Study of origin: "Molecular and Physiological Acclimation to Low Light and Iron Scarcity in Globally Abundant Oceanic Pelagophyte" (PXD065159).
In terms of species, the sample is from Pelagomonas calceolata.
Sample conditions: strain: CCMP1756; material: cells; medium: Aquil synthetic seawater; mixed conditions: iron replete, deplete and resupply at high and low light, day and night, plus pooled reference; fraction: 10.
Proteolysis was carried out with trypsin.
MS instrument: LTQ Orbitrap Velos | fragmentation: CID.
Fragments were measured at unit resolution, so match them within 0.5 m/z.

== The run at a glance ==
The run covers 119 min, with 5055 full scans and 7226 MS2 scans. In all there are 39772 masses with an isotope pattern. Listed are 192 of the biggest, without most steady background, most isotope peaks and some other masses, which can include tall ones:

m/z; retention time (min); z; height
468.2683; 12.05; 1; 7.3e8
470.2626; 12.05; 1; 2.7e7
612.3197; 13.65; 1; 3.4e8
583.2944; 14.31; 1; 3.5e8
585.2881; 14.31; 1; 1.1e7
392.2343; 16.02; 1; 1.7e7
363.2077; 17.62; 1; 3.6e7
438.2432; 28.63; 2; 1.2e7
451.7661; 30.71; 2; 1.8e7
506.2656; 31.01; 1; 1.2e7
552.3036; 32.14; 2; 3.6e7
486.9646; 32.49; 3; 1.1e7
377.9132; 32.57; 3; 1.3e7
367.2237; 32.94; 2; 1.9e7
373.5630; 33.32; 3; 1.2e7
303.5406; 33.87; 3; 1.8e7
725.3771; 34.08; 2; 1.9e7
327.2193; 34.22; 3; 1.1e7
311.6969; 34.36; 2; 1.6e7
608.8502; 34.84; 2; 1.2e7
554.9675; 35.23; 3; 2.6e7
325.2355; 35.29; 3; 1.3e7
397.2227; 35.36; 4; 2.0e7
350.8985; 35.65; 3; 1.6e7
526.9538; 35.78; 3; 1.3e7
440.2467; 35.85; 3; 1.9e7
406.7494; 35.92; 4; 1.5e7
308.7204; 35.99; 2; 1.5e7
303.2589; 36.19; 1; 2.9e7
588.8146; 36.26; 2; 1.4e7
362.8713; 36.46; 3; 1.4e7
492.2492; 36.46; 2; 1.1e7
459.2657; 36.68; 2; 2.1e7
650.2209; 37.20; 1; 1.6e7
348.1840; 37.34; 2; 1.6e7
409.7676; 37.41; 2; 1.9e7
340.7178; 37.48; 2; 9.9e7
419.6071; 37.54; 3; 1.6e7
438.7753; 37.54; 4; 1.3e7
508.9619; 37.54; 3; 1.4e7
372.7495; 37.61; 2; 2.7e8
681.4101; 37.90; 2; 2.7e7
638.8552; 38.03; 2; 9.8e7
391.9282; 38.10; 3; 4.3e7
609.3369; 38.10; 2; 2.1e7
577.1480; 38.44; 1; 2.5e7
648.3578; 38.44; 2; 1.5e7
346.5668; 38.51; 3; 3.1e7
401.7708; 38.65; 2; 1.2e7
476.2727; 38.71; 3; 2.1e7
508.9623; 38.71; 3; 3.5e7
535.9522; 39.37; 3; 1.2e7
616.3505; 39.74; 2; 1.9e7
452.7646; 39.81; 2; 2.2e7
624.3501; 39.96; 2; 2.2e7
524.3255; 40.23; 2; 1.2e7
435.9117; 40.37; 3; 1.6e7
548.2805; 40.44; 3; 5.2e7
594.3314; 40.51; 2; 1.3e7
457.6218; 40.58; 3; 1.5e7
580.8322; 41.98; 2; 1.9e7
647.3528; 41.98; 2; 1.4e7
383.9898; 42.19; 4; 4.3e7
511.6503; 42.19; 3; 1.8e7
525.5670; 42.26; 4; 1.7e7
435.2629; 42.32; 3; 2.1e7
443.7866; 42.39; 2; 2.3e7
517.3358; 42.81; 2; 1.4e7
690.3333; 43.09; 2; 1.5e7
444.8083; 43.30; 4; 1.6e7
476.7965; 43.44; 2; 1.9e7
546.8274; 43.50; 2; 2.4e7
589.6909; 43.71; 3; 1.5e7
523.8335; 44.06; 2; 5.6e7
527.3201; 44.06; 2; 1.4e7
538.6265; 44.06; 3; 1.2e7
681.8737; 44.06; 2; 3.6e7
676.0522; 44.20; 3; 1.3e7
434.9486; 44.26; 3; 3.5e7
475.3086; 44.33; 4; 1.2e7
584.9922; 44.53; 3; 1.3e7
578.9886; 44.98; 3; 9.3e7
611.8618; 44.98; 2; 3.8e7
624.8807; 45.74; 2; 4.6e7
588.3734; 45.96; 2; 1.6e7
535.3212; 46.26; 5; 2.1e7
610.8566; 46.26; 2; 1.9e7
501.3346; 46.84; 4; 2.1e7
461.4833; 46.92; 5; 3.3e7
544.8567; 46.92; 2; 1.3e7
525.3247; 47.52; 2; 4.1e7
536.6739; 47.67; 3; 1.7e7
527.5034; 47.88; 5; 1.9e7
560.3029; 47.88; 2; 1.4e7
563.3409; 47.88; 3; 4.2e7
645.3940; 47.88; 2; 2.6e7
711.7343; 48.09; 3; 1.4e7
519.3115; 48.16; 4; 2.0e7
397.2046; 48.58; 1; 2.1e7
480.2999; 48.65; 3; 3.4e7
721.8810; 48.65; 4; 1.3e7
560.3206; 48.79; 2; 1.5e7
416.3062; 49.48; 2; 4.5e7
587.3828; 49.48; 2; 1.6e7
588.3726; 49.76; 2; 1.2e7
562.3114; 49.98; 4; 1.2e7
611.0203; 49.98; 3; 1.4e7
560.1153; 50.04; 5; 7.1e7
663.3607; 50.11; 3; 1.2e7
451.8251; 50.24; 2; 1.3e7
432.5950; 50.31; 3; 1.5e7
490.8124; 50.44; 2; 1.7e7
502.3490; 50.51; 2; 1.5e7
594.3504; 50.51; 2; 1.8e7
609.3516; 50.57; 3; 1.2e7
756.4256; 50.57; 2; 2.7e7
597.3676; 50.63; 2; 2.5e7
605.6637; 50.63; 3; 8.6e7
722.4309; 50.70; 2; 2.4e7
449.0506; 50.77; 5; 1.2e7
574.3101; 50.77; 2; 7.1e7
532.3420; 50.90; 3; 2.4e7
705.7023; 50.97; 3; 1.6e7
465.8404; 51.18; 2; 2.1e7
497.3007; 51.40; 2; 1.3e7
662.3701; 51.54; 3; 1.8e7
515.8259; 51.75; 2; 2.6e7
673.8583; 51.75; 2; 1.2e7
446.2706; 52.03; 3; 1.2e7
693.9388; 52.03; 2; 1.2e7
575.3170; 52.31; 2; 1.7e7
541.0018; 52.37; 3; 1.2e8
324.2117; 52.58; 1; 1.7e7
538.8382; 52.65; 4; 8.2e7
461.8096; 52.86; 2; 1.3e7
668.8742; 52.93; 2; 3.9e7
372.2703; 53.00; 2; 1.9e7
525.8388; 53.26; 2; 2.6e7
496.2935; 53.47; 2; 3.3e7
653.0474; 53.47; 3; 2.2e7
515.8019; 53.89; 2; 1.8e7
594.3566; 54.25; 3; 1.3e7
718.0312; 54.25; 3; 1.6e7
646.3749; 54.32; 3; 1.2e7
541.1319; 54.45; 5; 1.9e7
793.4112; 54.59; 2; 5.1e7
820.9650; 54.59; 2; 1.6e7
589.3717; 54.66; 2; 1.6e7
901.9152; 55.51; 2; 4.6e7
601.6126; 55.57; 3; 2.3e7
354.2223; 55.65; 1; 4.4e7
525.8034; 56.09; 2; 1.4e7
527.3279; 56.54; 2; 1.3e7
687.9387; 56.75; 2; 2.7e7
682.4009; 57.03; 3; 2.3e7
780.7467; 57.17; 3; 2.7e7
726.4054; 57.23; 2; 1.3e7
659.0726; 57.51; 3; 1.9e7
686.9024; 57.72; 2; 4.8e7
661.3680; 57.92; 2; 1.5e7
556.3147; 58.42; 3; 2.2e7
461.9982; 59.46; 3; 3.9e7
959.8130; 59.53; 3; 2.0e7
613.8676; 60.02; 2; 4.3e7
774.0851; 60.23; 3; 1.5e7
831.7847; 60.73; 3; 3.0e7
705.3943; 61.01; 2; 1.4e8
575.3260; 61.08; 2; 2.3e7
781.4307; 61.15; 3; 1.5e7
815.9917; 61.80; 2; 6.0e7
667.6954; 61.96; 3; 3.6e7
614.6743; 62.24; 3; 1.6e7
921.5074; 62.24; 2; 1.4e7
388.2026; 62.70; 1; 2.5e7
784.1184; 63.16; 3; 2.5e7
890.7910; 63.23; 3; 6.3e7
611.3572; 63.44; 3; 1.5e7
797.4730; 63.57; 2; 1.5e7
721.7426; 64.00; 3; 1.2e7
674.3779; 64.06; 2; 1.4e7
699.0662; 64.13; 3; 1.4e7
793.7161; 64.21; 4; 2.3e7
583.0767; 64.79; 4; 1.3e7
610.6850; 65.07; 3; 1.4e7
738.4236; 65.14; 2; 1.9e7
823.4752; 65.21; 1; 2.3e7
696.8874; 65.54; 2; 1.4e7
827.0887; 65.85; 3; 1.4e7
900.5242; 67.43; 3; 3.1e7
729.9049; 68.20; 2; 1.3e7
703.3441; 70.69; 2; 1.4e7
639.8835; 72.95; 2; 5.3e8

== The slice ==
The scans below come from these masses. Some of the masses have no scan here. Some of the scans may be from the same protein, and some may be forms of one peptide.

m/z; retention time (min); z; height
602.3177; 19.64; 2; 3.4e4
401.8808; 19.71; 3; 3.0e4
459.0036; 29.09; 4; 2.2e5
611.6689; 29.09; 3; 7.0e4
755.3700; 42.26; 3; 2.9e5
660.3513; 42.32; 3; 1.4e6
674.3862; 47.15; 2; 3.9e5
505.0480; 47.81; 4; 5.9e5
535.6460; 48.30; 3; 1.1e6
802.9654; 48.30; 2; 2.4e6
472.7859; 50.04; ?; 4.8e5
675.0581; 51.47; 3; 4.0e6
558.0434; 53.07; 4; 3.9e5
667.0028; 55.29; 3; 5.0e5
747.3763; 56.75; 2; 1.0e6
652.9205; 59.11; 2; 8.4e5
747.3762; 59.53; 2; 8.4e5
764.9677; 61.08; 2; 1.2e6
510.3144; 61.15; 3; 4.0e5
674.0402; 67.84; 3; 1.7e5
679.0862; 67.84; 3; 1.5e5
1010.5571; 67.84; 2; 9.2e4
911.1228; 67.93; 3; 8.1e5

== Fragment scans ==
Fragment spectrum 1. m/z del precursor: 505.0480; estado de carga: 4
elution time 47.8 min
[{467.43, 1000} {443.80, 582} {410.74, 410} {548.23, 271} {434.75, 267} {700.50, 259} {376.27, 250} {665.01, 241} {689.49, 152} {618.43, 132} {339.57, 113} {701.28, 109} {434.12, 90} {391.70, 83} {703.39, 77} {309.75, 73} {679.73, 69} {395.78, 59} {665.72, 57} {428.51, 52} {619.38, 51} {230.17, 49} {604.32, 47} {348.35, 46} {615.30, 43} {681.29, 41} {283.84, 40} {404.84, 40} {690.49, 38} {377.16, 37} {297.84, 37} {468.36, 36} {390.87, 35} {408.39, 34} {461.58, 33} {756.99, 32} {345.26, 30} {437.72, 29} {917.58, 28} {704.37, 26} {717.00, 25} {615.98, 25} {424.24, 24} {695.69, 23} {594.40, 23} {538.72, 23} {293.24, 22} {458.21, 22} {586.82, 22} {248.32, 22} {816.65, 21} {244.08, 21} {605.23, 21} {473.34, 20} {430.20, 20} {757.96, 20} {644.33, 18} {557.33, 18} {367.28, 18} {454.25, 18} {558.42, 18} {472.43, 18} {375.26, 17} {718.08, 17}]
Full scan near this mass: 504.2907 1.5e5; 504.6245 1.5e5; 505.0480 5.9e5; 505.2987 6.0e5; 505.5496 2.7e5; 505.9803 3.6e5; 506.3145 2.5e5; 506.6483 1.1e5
Best candidate: [+229.1629]-HFADDK[+229.1629]GVALEK[+229.1629] (99%)
Protein: Uncharacterized protein (PECAL_6P15950, A0A8J2SYQ6)
Annotated peaks: 367.28 -> b1 | 376.27 -> y1 | 377.16 -> y1 M+1 | 391.70 -> b6(3+) | 410.74 -> b7(3+) | 434.12 -> y8-H2O(3+) | 443.80 -> b8(3+) | 467.43 -> b9(3+) | 548.23 -> b11(3+) | 586.82 -> b6(2+) | 618.43 -> y3 | 619.38 -> y3 M+1 | 665.01 -> b8(2+) | 689.49 -> y4 | 690.49 -> y4 M+1 | 700.50 -> b4 or b9(2+) | 717.00 -> y9(2+) | 756.99 -> b10(2+)

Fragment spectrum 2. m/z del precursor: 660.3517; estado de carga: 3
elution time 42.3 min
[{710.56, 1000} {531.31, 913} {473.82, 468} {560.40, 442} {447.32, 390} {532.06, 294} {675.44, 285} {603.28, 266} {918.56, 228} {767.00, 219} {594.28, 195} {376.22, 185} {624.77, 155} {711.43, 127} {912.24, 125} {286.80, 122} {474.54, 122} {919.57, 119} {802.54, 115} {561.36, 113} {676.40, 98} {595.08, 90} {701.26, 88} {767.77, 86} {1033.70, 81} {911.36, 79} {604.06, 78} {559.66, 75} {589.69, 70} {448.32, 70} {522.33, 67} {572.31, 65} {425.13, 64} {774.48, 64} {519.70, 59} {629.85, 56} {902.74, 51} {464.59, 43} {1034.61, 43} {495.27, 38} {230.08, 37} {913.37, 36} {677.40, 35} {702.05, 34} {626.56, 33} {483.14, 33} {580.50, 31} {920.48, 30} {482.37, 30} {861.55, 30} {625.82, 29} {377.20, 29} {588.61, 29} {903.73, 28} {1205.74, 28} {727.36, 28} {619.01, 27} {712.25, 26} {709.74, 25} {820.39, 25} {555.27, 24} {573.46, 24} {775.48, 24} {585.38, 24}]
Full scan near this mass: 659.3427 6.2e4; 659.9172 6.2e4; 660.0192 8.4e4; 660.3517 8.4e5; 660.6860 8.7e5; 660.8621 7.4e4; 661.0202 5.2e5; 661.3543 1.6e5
Best candidate: [+229.1629]-ARDATSDDGSVDLAK[+229.1629] (99%)
Protein: Uncharacterized protein (PECAL_6P15950, A0A8J2SYQ6)
Annotated peaks: 286.80 -> b3(2+) | 376.22 -> y1 | 377.20 -> y1 M+1 | 447.32 -> y2 | 448.32 -> y2 M+1 | 473.82 -> b7(2+) | 531.31 -> b8(2+) | 555.27 -> b3-NH3 | 560.40 -> y3 | 561.36 -> y3 M+1 | 572.31 -> b3 | 573.46 -> b3 M+1 | 594.28 -> b10-H2O(2+) | 603.28 -> b10(2+) | 675.44 -> y4 | 676.40 -> y4 M+1 | 701.26 -> b12-H2O(2+) | 710.56 -> b12(2+) | 727.36 -> b5-NH3 | 767.00 -> b13(2+) | 774.48 -> y5 | 775.48 -> y5 M+1 | 802.54 -> b14(2+) | 861.55 -> y6 | 918.56 -> y7 | 919.57 -> y7 M+1 | 1033.70 -> y8 | 1034.61 -> y8 M+1

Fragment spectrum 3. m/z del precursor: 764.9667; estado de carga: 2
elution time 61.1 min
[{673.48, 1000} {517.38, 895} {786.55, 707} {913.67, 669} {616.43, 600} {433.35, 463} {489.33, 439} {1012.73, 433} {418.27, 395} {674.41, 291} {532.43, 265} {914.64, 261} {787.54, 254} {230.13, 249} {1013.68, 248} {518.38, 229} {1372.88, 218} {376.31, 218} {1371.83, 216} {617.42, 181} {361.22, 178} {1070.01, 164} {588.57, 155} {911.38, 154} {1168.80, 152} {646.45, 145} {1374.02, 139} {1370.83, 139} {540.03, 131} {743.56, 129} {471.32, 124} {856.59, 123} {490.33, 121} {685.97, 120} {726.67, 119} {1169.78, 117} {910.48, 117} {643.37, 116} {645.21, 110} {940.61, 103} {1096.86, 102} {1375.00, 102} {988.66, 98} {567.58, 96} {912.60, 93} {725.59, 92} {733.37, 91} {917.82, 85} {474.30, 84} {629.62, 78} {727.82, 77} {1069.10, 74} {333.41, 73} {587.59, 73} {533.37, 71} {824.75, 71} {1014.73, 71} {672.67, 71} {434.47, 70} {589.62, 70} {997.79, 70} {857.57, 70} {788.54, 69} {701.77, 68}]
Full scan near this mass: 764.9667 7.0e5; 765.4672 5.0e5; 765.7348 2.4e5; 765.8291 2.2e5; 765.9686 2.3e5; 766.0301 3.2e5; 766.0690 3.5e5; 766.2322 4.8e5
Best candidate: [+229.1629]-MGVVGLPNVGK[+229.1629] (99%)
Protein: Obg-like ATPase homolog (PCAL00307_LOCUS517, A0A7S4E208)
Annotated peaks: 333.41 -> a1 | 361.22 -> b1 | 376.31 -> y1 | 418.27 -> b2 | 433.35 -> y2 | 434.47 -> y2 M+1 | 489.33 -> a3 | 517.38 -> b3 | 518.38 -> b3 M+1 | 532.43 -> y3 | 533.37 -> y3 M+1 | 616.43 -> b4 | 617.42 -> b4 M+1 | 646.45 -> y4 | 673.48 -> b5 | 674.41 -> b5 M+1 | 743.56 -> y5 | 786.55 -> b6 | 787.54 -> b6 M+1 | 856.59 -> y6 | 857.57 -> y6 M+1 | 913.67 -> y7 | 914.64 -> y7 M+1 | 997.79 -> b8 | 1012.73 -> y8 | 1013.68 -> y8 M+1 | 1168.80 -> y10 | 1169.78 -> y10 M+1

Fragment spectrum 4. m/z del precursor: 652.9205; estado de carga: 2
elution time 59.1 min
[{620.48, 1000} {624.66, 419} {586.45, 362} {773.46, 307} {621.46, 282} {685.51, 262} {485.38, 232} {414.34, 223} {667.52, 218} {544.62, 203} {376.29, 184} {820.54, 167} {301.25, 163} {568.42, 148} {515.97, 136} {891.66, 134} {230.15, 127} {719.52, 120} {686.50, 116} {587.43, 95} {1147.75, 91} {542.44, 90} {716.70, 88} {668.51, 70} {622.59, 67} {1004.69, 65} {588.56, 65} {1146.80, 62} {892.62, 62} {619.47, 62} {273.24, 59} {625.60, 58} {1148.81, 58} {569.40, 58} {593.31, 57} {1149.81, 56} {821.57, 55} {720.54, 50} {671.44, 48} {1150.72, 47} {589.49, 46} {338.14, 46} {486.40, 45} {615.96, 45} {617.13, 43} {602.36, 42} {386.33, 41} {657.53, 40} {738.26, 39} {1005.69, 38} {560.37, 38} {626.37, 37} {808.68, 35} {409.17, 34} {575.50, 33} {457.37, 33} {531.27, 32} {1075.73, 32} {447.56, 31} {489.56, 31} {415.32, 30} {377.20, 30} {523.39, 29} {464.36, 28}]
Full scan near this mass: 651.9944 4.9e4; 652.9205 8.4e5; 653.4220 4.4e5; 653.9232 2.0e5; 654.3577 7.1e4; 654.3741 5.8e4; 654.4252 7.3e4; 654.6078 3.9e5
Best candidate: [+229.1629]-ALATVPFK[+229.1629] (99%)
Protein: phosphoribosylaminoimidazolesuccinocarboxamide synthase (PECAL_4P22730, A0A8J2SXY4)
Annotated peaks: 273.24 -> a1 | 301.25 -> b1 | 376.29 -> y1 | 377.20 -> y1 M+1 | 386.33 -> a2 | 414.34 -> b2 | 415.32 -> b2 M+1 | 457.37 -> a3 | 485.38 -> b3 | 486.40 -> b3 M+1 | 523.39 -> y2 | 568.42 -> b4-H2O | 569.40 -> b4-H2O M+1 | 586.45 -> b4 | 587.43 -> b4 M+1 | 602.36 -> y3-H2O | 620.48 -> y3 | 621.46 -> y3 M+1 | 657.53 -> a5 | 667.52 -> b5-H2O | 668.51 -> b5-H2O M+1 | 685.51 -> b5 | 686.50 -> b5 M+1 | 719.52 -> y4 | 720.54 -> y4 M+1 | 820.54 -> y5 | 821.57 -> y5 M+1 | 891.66 -> y6 | 892.62 -> y6 M+1 | 1004.69 -> y7 | 1005.69 -> y7 M+1

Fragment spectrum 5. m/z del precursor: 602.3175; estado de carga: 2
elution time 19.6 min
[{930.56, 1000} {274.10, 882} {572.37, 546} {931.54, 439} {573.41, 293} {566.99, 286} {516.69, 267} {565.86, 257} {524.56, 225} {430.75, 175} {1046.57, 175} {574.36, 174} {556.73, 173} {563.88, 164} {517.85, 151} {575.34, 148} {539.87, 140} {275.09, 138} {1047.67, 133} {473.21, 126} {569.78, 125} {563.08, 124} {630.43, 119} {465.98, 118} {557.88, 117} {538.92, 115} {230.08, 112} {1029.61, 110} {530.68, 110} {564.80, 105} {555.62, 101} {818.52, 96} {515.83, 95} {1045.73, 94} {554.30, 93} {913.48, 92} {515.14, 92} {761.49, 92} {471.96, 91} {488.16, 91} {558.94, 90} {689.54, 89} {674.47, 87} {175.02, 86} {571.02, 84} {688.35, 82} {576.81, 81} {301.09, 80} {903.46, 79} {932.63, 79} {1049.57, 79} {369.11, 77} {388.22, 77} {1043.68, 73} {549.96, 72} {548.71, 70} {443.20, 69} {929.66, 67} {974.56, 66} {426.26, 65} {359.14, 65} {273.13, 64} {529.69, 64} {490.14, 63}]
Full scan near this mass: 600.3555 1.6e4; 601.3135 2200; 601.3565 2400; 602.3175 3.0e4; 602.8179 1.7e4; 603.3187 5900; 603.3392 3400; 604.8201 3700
Best candidate: [+229.1629]-ASQGTSGPGGR (99%)
Protein: IPT/TIG domain-containing protein (PECAL_2P28460, A0A8J2SBJ3)
Annotated peaks: 175.02 -> y1 | 273.13 -> a1 | 301.09 -> b1 | 369.11 -> y4-NH3 | 388.22 -> b2 | 426.26 -> y5-NH3 | 443.20 -> y5 | 488.16 -> a3 | 674.47 -> b5 | 688.35 -> y8 | 761.49 -> b6 | 818.52 -> b7 | 903.46 -> y10 | 1029.61 -> b10

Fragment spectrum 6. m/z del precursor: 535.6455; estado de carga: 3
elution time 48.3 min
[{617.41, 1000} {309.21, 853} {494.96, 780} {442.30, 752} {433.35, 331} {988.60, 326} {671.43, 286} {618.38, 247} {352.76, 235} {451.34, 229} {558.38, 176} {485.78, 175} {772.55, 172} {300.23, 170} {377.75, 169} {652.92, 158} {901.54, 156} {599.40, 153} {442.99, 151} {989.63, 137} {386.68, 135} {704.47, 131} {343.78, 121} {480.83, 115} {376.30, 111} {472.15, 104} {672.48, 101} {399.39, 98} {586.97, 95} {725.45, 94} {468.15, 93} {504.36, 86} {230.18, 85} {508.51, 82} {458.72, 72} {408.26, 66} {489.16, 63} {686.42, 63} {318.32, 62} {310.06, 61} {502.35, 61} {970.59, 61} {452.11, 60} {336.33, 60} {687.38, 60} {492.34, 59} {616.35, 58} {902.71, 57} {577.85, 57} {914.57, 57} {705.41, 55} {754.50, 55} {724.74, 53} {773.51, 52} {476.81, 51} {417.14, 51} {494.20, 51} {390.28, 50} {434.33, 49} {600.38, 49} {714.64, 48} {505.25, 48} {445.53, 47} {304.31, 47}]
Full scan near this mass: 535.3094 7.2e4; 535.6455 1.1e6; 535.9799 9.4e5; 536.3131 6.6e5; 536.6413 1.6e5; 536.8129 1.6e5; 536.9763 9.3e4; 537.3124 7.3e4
Best candidate: [+229.1629]-SQILTESPSGK[+229.1629] (99%)
Protein: ferredoxin--NADP(+) reductase (PECAL_5P09640, A0A8J2ST07)
Annotated peaks: 309.21 -> y4(2+) | 343.78 -> y5-H2O(2+) | 352.76 -> y5(2+) | 376.30 -> y1 | 377.75 -> b5-H2O(2+) | 386.68 -> b5(2+) | 433.35 -> y2 | 434.33 -> y2 M+1 | 442.30 -> b6-H2O(2+) | 451.34 -> b6(2+) | 468.15 -> y7(2+) | 485.78 -> b7-H2O(2+) | 494.96 -> b7(2+) | 502.35 -> y3-H2O | 558.38 -> b3 | 577.85 -> b9-H2O(2+) | 586.97 -> b9(2+) | 599.40 -> y4-H2O | 617.41 -> y4 | 618.38 -> y4 M+1 | 671.43 -> b4 | 672.48 -> b4 M+1 | 686.42 -> y5-H2O | 704.47 -> y5 | 705.41 -> y5 M+1 | 754.50 -> b5-H2O | 772.55 -> b5 | 773.51 -> b5 M+1 | 901.54 -> b6 | 902.71 -> b6 M+1 | 970.59 -> b7-H2O | 988.60 -> b7 | 989.63 -> b7 M+1

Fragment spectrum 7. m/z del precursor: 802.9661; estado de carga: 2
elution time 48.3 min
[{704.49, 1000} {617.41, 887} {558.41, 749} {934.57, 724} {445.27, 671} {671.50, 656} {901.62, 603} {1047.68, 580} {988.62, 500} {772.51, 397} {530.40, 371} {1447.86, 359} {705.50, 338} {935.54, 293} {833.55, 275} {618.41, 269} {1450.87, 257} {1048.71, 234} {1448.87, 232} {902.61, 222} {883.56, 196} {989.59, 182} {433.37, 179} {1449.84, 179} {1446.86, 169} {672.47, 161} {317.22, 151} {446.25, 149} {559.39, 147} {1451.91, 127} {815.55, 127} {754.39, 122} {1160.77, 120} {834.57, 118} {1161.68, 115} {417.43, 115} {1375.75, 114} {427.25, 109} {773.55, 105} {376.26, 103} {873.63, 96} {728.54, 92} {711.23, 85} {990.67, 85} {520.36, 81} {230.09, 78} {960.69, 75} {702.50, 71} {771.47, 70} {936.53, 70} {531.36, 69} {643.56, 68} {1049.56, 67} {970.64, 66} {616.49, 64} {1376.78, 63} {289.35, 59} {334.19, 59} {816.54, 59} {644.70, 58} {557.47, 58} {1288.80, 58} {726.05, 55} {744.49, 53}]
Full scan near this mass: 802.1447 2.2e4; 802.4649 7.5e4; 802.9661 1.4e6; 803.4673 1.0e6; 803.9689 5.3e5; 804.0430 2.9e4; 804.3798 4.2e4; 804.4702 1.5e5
Same neutral mass as scan 6, at another charge and at about the same time. Recurring here: that scan's b4, b5, b6, b7, y1, y2, y4 and y5.
Best candidate: [+229.1629]-SQILTESPSGK[+229.1629] (99%)
Protein: ferredoxin--NADP(+) reductase (PECAL_5P09640, A0A8J2ST07)
Annotated peaks: 289.35 -> a1 | 317.22 -> b1 | 376.26 -> y1 | 417.43 -> a2 or y6(2+) | 427.25 -> b2-H2O | 433.37 -> y2 | 445.27 -> b2 | 446.25 -> b2 M+1 | 520.36 -> y3 | 530.40 -> a3 | 558.41 -> b3 | 559.39 -> b3 M+1 | 617.41 -> y4 | 618.41 -> y4 M+1 | 643.56 -> a4 | 671.50 -> b4 | 672.47 -> b4 M+1 | 704.49 -> y5 | 705.50 -> y5 M+1 | 744.49 -> a5 | 772.51 -> b5 | 773.55 -> b5 M+1 | 815.55 -> y6-H2O | 833.55 -> y6 | 834.57 -> y6 M+1 | 873.63 -> a6 | 883.56 -> b6-H2O | 901.62 -> b6 | 902.61 -> b6 M+1 | 934.57 -> y7 | 935.54 -> y7 M+1 | 960.69 -> a7 | 970.64 -> b7-H2O | 988.62 -> b7 | 989.59 -> b7 M+1 | 1047.68 -> y8 | 1048.71 -> y8 M+1 | 1160.77 -> y9 | 1288.80 -> y10

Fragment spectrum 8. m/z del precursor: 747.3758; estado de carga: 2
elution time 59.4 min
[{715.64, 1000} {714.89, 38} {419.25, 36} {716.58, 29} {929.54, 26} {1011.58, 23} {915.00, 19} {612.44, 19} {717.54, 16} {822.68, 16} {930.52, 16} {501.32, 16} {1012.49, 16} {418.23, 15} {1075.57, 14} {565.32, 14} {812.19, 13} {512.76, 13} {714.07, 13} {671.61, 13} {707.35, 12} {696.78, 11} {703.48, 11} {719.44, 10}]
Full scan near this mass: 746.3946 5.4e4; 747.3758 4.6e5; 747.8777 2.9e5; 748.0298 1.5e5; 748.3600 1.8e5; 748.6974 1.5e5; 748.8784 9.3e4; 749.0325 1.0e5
Best candidate: [+229.1629]-GMM[+15.9949]PGIQDMLR (80%); or [+229.1629]-GM[+15.9949]MPGIQDMLR (10%)
Protein: ferredoxin--NADP(+) reductase (PECAL_5P09640, A0A8J2ST07)
Annotated peaks (top candidate): 419.25 -> y3 | 719.44 -> b5 | 929.54 -> y8 | 930.52 -> y8 M+1 | 1075.57 -> b8

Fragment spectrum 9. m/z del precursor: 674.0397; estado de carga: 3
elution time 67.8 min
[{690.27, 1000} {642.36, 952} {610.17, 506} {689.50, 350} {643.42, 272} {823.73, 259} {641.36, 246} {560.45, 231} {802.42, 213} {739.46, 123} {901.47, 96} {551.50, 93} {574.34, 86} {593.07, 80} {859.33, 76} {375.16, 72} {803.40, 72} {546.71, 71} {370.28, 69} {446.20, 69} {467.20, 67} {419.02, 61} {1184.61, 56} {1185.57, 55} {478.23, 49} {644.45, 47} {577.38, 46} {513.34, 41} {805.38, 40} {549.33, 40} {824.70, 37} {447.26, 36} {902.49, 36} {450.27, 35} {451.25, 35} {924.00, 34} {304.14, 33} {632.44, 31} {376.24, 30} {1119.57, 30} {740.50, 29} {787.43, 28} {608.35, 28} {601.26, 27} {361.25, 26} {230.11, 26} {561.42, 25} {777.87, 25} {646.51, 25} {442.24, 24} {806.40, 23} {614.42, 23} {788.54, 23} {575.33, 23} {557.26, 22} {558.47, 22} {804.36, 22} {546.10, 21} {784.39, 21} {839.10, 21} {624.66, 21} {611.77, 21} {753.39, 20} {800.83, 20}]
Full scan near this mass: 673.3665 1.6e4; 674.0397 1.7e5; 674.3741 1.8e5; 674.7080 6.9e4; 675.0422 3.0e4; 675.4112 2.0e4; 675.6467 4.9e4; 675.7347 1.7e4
Best candidate: [+229.1629]-VLAEPPPWVLDQAAER (99%)
Protein: WH2 domain-containing protein (PCAL00307_LOCUS14412, A0A7S3ZZB3)
Annotated peaks: 304.14 -> y2 | 375.16 -> y3 | 446.20 -> y4 | 513.34 -> b3 | 551.50 -> b8-H2O(2+) | 557.26 -> y5-NH3 | 560.45 -> b8(2+) | 574.34 -> y5 | 575.33 -> y5 M+1 | 593.07 -> y10(2+) | 610.17 -> b9(2+) | 614.42 -> a4 | 641.36 -> y11(2+) | 642.36 -> b4 | 643.42 -> b4 M+1 | 689.50 -> y6 | 690.27 -> y12(2+) | 739.46 -> b5 | 740.50 -> b5 M+1 | 784.39 -> y7-H2O | 802.42 -> y7 | 803.40 -> y7 M+1 | 823.73 -> b13(2+) | 901.47 -> y8 | 902.49 -> y8 M+1 | 1119.57 -> b8 | 1184.61 -> y10

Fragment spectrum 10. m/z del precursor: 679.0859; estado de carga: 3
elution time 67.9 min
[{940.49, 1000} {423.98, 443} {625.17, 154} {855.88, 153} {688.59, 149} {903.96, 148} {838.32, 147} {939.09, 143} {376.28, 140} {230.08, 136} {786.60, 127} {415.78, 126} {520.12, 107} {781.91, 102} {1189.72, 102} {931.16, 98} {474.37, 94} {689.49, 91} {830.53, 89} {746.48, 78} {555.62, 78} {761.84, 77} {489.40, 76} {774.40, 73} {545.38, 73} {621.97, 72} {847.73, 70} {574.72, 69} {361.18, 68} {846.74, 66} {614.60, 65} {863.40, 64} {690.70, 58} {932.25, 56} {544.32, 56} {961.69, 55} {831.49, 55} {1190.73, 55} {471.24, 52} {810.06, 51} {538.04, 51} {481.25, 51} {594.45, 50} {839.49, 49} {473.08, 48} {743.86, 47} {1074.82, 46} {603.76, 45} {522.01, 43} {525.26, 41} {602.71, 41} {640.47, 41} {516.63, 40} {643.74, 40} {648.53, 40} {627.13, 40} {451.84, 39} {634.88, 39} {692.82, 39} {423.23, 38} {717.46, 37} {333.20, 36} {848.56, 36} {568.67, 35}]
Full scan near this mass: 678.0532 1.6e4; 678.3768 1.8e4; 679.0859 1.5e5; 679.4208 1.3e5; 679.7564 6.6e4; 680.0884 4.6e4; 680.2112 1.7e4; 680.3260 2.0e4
Best candidate: [+229.1629]-MLADTSLLDK[+229.1629]LK[+229.1629] (99%)
Protein: AAA+ ATPase domain-containing protein (PECAL_4P26260, A0A8J2SXJ0)
Annotated peaks: 333.20 -> a1 | 361.18 -> b1 | 376.28 -> y1 | 415.78 -> b6-H2O(2+) | 423.98 -> y3(2+) | 474.37 -> b2 | 489.40 -> y2 | 545.38 -> b3 | 594.45 -> y6(2+) | 688.59 -> y8(2+) | 781.91 -> y10(2+) | 830.53 -> b11(2+) | 838.32 -> y11(2+) | 846.74 -> y3 | 1074.82 -> y5 | 1189.72 -> b9 | 1190.73 -> b9 M+1

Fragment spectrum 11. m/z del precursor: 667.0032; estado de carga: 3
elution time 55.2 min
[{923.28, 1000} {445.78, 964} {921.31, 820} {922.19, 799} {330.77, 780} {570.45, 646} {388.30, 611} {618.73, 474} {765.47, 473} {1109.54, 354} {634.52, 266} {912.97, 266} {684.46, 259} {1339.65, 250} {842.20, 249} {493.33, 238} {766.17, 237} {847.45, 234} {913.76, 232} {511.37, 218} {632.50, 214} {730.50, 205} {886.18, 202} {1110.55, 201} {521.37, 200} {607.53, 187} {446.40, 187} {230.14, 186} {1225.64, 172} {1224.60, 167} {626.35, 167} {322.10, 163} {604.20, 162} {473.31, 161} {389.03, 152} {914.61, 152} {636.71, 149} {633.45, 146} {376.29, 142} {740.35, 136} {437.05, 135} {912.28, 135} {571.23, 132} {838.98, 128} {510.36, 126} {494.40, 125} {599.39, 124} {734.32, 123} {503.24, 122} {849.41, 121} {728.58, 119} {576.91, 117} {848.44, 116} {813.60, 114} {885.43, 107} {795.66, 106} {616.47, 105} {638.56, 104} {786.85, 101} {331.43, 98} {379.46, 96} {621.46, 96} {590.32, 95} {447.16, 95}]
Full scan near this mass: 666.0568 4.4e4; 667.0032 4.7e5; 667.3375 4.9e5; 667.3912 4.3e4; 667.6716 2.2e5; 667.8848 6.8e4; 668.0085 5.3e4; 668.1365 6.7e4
Best candidate: [+229.1629]-SGFYYFDDDQK[+229.1629]R (99%)
Protein: peptide-methionine (S)-S-oxide reductase (PCAL00307_LOCUS12590, A0A7S3ZY13)
Annotated peaks: 330.77 -> y3(2+) | 388.30 -> y4(2+) | 445.78 -> y5(2+) | 493.33 -> a3 | 521.37 -> b3 | 576.91 -> y7(2+) | 684.46 -> b4 | 734.32 -> b10(2+) | 813.60 -> y10(2+) | 842.20 -> y11(2+) | 847.45 -> b5 | 848.44 -> b5 M+1 | 912.97 -> b11(2+) | 1109.54 -> b7 | 1110.55 -> b7 M+1 | 1224.60 -> b8 | 1339.65 -> b9

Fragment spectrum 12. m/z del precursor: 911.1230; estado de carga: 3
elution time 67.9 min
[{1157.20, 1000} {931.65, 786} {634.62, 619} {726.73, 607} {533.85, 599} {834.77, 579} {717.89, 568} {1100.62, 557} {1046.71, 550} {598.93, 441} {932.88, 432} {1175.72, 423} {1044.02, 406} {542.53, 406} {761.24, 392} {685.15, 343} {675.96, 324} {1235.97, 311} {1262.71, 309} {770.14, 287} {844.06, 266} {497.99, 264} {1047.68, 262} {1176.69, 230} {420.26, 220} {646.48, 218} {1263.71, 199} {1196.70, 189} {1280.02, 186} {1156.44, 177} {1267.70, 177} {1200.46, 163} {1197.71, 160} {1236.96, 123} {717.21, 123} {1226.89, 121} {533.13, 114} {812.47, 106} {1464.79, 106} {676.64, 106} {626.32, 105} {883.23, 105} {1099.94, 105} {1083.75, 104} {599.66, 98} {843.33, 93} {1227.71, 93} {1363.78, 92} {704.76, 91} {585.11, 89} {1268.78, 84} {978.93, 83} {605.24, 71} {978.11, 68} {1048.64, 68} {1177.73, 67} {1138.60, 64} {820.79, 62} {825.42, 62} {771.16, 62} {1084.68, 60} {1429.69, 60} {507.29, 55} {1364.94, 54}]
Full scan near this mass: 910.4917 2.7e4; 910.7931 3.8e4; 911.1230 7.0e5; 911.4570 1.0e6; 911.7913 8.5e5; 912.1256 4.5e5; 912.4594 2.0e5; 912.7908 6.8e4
Best candidate: [+229.1629]-GHSDWVTALATTSEDPGMIISASR (99%)
Protein: Guanine nucleotide-binding protein subunit beta-like protein (PECAL_4P25320, A0A8J2X520)
Annotated peaks: 420.26 -> y4 | 542.53 -> b8(2+) | 598.93 -> b9(2+) | 626.32 -> b4 | 634.62 -> b10(2+) | 646.48 -> y6 | 685.15 -> b11(2+) | 726.73 -> b12-H2O(2+) | 770.14 -> b13-H2O(2+) | 812.47 -> b5 | 834.77 -> y8 or b14-H2O(2+) | 931.65 -> y9 | 978.11 -> b17(2+) | 1046.71 -> y10 | 1047.68 -> y10 M+1 | 1083.75 -> b8 | 1084.68 -> b8 M+1 | 1175.72 -> y11 | 1176.69 -> y11 M+1 | 1196.70 -> b9 | 1197.71 -> b9 M+1 | 1200.46 -> b21(2+) | 1226.89 -> b22-H2O(2+) | 1235.97 -> b22(2+) | 1262.71 -> y12 | 1263.71 -> y12 M+1 | 1267.70 -> b10 | 1268.78 -> b10 M+1 | 1363.78 -> y13 | 1364.94 -> y13 M+1 | 1464.79 -> y14

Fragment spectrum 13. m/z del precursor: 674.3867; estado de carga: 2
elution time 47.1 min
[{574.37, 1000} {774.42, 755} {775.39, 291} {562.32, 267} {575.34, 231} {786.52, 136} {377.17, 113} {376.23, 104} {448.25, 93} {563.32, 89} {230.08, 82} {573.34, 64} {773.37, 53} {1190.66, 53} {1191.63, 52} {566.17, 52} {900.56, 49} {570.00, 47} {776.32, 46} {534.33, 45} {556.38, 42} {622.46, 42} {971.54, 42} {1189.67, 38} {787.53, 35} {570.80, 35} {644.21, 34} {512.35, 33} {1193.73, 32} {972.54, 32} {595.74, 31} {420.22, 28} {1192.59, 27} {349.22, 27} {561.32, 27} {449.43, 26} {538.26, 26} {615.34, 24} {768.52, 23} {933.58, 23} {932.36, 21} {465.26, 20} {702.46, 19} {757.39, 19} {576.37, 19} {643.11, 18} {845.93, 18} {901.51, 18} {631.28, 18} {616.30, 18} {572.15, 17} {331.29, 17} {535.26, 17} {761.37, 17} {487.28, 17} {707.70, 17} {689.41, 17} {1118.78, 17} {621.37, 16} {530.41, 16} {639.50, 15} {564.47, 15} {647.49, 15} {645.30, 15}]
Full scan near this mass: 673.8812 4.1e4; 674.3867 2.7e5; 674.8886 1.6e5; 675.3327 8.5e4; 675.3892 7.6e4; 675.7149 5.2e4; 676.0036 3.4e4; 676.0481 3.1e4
Best candidate: [+229.1629]-FANPDPTK[+229.1629] (99%)
Protein: Uncharacterized protein (PECAL_1P19270, A0A8J2WXH3)
Annotated peaks: 349.22 -> a1 | 376.23 -> y1 | 377.17 -> b1 | 420.22 -> a2 | 448.25 -> b2 | 449.43 -> b2 M+1 | 534.33 -> a3 | 556.38 -> y3-H2O | 562.32 -> b3 | 563.32 -> b3 M+1 | 574.37 -> y3 | 575.34 -> y3 M+1 | 768.52 -> y5-H2O | 774.42 -> b5 | 775.39 -> b5 M+1 | 786.52 -> y5 | 787.53 -> y5 M+1 | 900.56 -> y6 | 901.51 -> y6 M+1 | 971.54 -> y7 | 972.54 -> b7

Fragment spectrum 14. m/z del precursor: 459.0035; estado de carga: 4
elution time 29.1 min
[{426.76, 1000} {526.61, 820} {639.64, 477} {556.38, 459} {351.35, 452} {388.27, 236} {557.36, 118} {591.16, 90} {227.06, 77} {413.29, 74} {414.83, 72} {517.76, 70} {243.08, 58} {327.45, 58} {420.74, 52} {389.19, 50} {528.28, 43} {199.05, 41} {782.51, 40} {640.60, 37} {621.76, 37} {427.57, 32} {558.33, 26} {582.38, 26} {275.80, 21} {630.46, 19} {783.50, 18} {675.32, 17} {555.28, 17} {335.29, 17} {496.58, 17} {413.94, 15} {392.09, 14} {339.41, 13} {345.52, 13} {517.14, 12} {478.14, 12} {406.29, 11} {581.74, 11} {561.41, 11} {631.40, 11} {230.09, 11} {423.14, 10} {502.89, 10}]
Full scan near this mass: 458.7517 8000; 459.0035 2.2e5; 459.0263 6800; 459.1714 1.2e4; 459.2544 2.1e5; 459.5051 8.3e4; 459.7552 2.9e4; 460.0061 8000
Best candidate: [+229.1629]-SAPAPEPEPSRRPGR (99%)
Protein: Uncharacterized protein (PECAL_2P12620, A0A8J2SI53)
Annotated peaks: 351.35 -> y9(3+) | 388.27 -> b2 | 389.19 -> b2 M+1 | 413.29 -> y7(2+) | 426.76 -> y11(3+) | 526.61 -> y9(2+) | 556.38 -> b4 | 557.36 -> b4 M+1 | 591.16 -> y10(2+) | 639.64 -> y11(2+) | 782.51 -> b6 | 783.50 -> b6 M+1

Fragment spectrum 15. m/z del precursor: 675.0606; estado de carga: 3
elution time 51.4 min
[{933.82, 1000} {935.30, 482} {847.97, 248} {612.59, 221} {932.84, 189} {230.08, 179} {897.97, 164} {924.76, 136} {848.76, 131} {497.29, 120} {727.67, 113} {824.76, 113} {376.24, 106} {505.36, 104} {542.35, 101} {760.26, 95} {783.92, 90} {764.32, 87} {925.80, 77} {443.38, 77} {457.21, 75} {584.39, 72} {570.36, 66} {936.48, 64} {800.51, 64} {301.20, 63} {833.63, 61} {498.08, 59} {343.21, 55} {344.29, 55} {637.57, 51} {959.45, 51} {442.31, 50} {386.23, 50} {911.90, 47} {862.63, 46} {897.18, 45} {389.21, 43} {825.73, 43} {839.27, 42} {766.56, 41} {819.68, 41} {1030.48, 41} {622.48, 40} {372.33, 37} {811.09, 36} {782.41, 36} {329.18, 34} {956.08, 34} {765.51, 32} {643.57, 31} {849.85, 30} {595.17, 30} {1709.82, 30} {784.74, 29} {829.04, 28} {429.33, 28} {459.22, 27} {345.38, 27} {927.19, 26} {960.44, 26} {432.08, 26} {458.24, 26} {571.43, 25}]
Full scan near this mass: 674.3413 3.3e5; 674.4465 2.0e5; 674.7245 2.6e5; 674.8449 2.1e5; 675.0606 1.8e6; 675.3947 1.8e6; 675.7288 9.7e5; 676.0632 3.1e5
Best candidate: [+229.1629]-VGALTETEMK[+229.1629]EK[+229.1629] (99%)
Protein: 60 kDa chaperonin (PCAL00307_LOCUS2652, A0A7S4E343)
Annotated peaks: 301.20 -> a1 | 329.18 -> b1 | 376.24 -> y1 | 386.23 -> b2 | 429.33 -> a3 | 442.31 -> b7-H2O(2+) | 457.21 -> b3 | 458.24 -> b3 M+1 | 497.29 -> y4(2+) | 505.36 -> y2 | 542.35 -> a4 | 570.36 -> b4 | 571.43 -> b4 M+1 | 612.59 -> y6(2+) | 727.67 -> y8(2+) | 760.26 -> b10(2+) | 782.41 -> b6-H2O | 783.92 -> y9(2+) | 800.51 -> b6 | 819.68 -> y10(2+) | 824.76 -> b11(2+) | 847.97 -> y11(2+) | 862.63 -> y3 | 1030.48 -> b8

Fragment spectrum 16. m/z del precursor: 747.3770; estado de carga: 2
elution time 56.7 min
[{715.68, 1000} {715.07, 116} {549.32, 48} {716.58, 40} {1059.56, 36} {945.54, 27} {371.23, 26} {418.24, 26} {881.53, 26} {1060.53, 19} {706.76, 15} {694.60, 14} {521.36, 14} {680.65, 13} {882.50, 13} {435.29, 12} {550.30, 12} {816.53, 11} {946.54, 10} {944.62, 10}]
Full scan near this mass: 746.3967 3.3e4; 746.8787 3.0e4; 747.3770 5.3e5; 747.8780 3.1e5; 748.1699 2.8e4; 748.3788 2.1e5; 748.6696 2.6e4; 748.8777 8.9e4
Best candidate: [+229.1629]-GMMPGIQDM[+15.9949]LR (90%)
Protein: ferredoxin--NADP(+) reductase (PECAL_5P09640, A0A8J2ST07)
Annotated peaks: 435.29 -> y3 | 521.36 -> a3 | 549.32 -> b3 | 816.53 -> b6 | 944.62 -> b7 | 945.54 -> y8 | 946.54 -> y8 M+1

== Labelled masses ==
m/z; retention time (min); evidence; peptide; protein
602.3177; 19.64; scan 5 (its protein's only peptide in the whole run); [+229.1629]-ASQGTSGPGGR; IPT/TIG domain-containing protein (A0A8J2SBJ3) (rests on one peptide)
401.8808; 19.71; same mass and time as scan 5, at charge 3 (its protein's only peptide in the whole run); [+229.1629]-ASQGTSGPGGR; IPT/TIG domain-containing protein (A0A8J2SBJ3) (rests on one peptide)
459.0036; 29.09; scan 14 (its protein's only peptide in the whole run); [+229.1629]-SAPAPEPEPSRRPGR; Uncharacterized protein (A0A8J2SI53) (rests on one peptide)
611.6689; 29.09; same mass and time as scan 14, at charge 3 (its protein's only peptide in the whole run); [+229.1629]-SAPAPEPEPSRRPGR; Uncharacterized protein (A0A8J2SI53) (rests on one peptide)
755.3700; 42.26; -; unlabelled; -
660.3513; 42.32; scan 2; [+229.1629]-ARDATSDDGSVDLAK[+229.1629]; Uncharacterized protein (A0A8J2SYQ6)
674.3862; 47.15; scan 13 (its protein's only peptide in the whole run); [+229.1629]-FANPDPTK[+229.1629]; Uncharacterized protein (A0A8J2WXH3) (rests on one peptide)
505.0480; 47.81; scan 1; [+229.1629]-HFADDK[+229.1629]GVALEK[+229.1629]; Uncharacterized protein (A0A8J2SYQ6)
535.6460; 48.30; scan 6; [+229.1629]-SQILTESPSGK[+229.1629]; ferredoxin--NADP(+) reductase (A0A8J2ST07)
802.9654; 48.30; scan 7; [+229.1629]-SQILTESPSGK[+229.1629]; ferredoxin--NADP(+) reductase (A0A8J2ST07)
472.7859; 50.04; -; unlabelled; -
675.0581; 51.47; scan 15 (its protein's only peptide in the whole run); [+229.1629]-VGALTETEMK[+229.1629]EK[+229.1629]; 60 kDa chaperonin (A0A7S4E343) (rests on one peptide)
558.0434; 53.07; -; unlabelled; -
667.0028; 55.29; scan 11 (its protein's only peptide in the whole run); [+229.1629]-SGFYYFDDDQK[+229.1629]R; peptide-methionine (S)-S-oxide reductase (A0A7S3ZY13) (rests on one peptide)
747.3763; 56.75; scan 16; [+229.1629]-GMMPGIQDM[+15.9949]LR; ferredoxin--NADP(+) reductase (A0A8J2ST07)
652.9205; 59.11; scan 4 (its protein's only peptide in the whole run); [+229.1629]-ALATVPFK[+229.1629]; phosphoribosylaminoimidazolesuccinocarboxamide synthase (A0A8J2SXY4) (rests on one peptide)
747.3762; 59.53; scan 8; [+229.1629]-GMM[+15.9949]PGIQDMLR (site uncertain); ferredoxin--NADP(+) reductase (A0A8J2ST07)
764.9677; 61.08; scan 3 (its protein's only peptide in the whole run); [+229.1629]-MGVVGLPNVGK[+229.1629]; Obg-like ATPase homolog (A0A7S4E208) (rests on one peptide)
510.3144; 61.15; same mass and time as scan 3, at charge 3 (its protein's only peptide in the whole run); [+229.1629]-MGVVGLPNVGK[+229.1629]; Obg-like ATPase homolog (A0A7S4E208) (rests on one peptide)
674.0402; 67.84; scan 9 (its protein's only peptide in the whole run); [+229.1629]-VLAEPPPWVLDQAAER; WH2 domain-containing protein (A0A7S3ZZB3) (rests on one peptide)
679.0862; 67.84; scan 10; [+229.1629]-MLADTSLLDK[+229.1629]LK[+229.1629]; AAA+ ATPase domain-containing protein (A0A8J2SXJ0)
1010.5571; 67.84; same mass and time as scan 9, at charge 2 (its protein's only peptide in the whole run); [+229.1629]-VLAEPPPWVLDQAAER; WH2 domain-containing protein (A0A7S3ZZB3) (rests on one peptide)
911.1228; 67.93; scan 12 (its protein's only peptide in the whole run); [+229.1629]-GHSDWVTALATTSEDPGMIISASR; Guanine nucleotide-binding protein subunit beta-like protein (A0A8J2X520) (rests on one peptide)

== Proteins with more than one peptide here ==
- Scans 1 and 2: 2 peptides of Uncharacterized protein (PECAL_6P15950, A0A8J2SYQ6). These scans cover residues 200-214 and 478-489 of its 517 residues.
- Scans 6, 7, 8 and 16: 2 peptides of ferredoxin--NADP(+) reductase (PECAL_5P09640, A0A8J2ST07). These scans cover residues 52-62 and 333-343 of its 371 residues.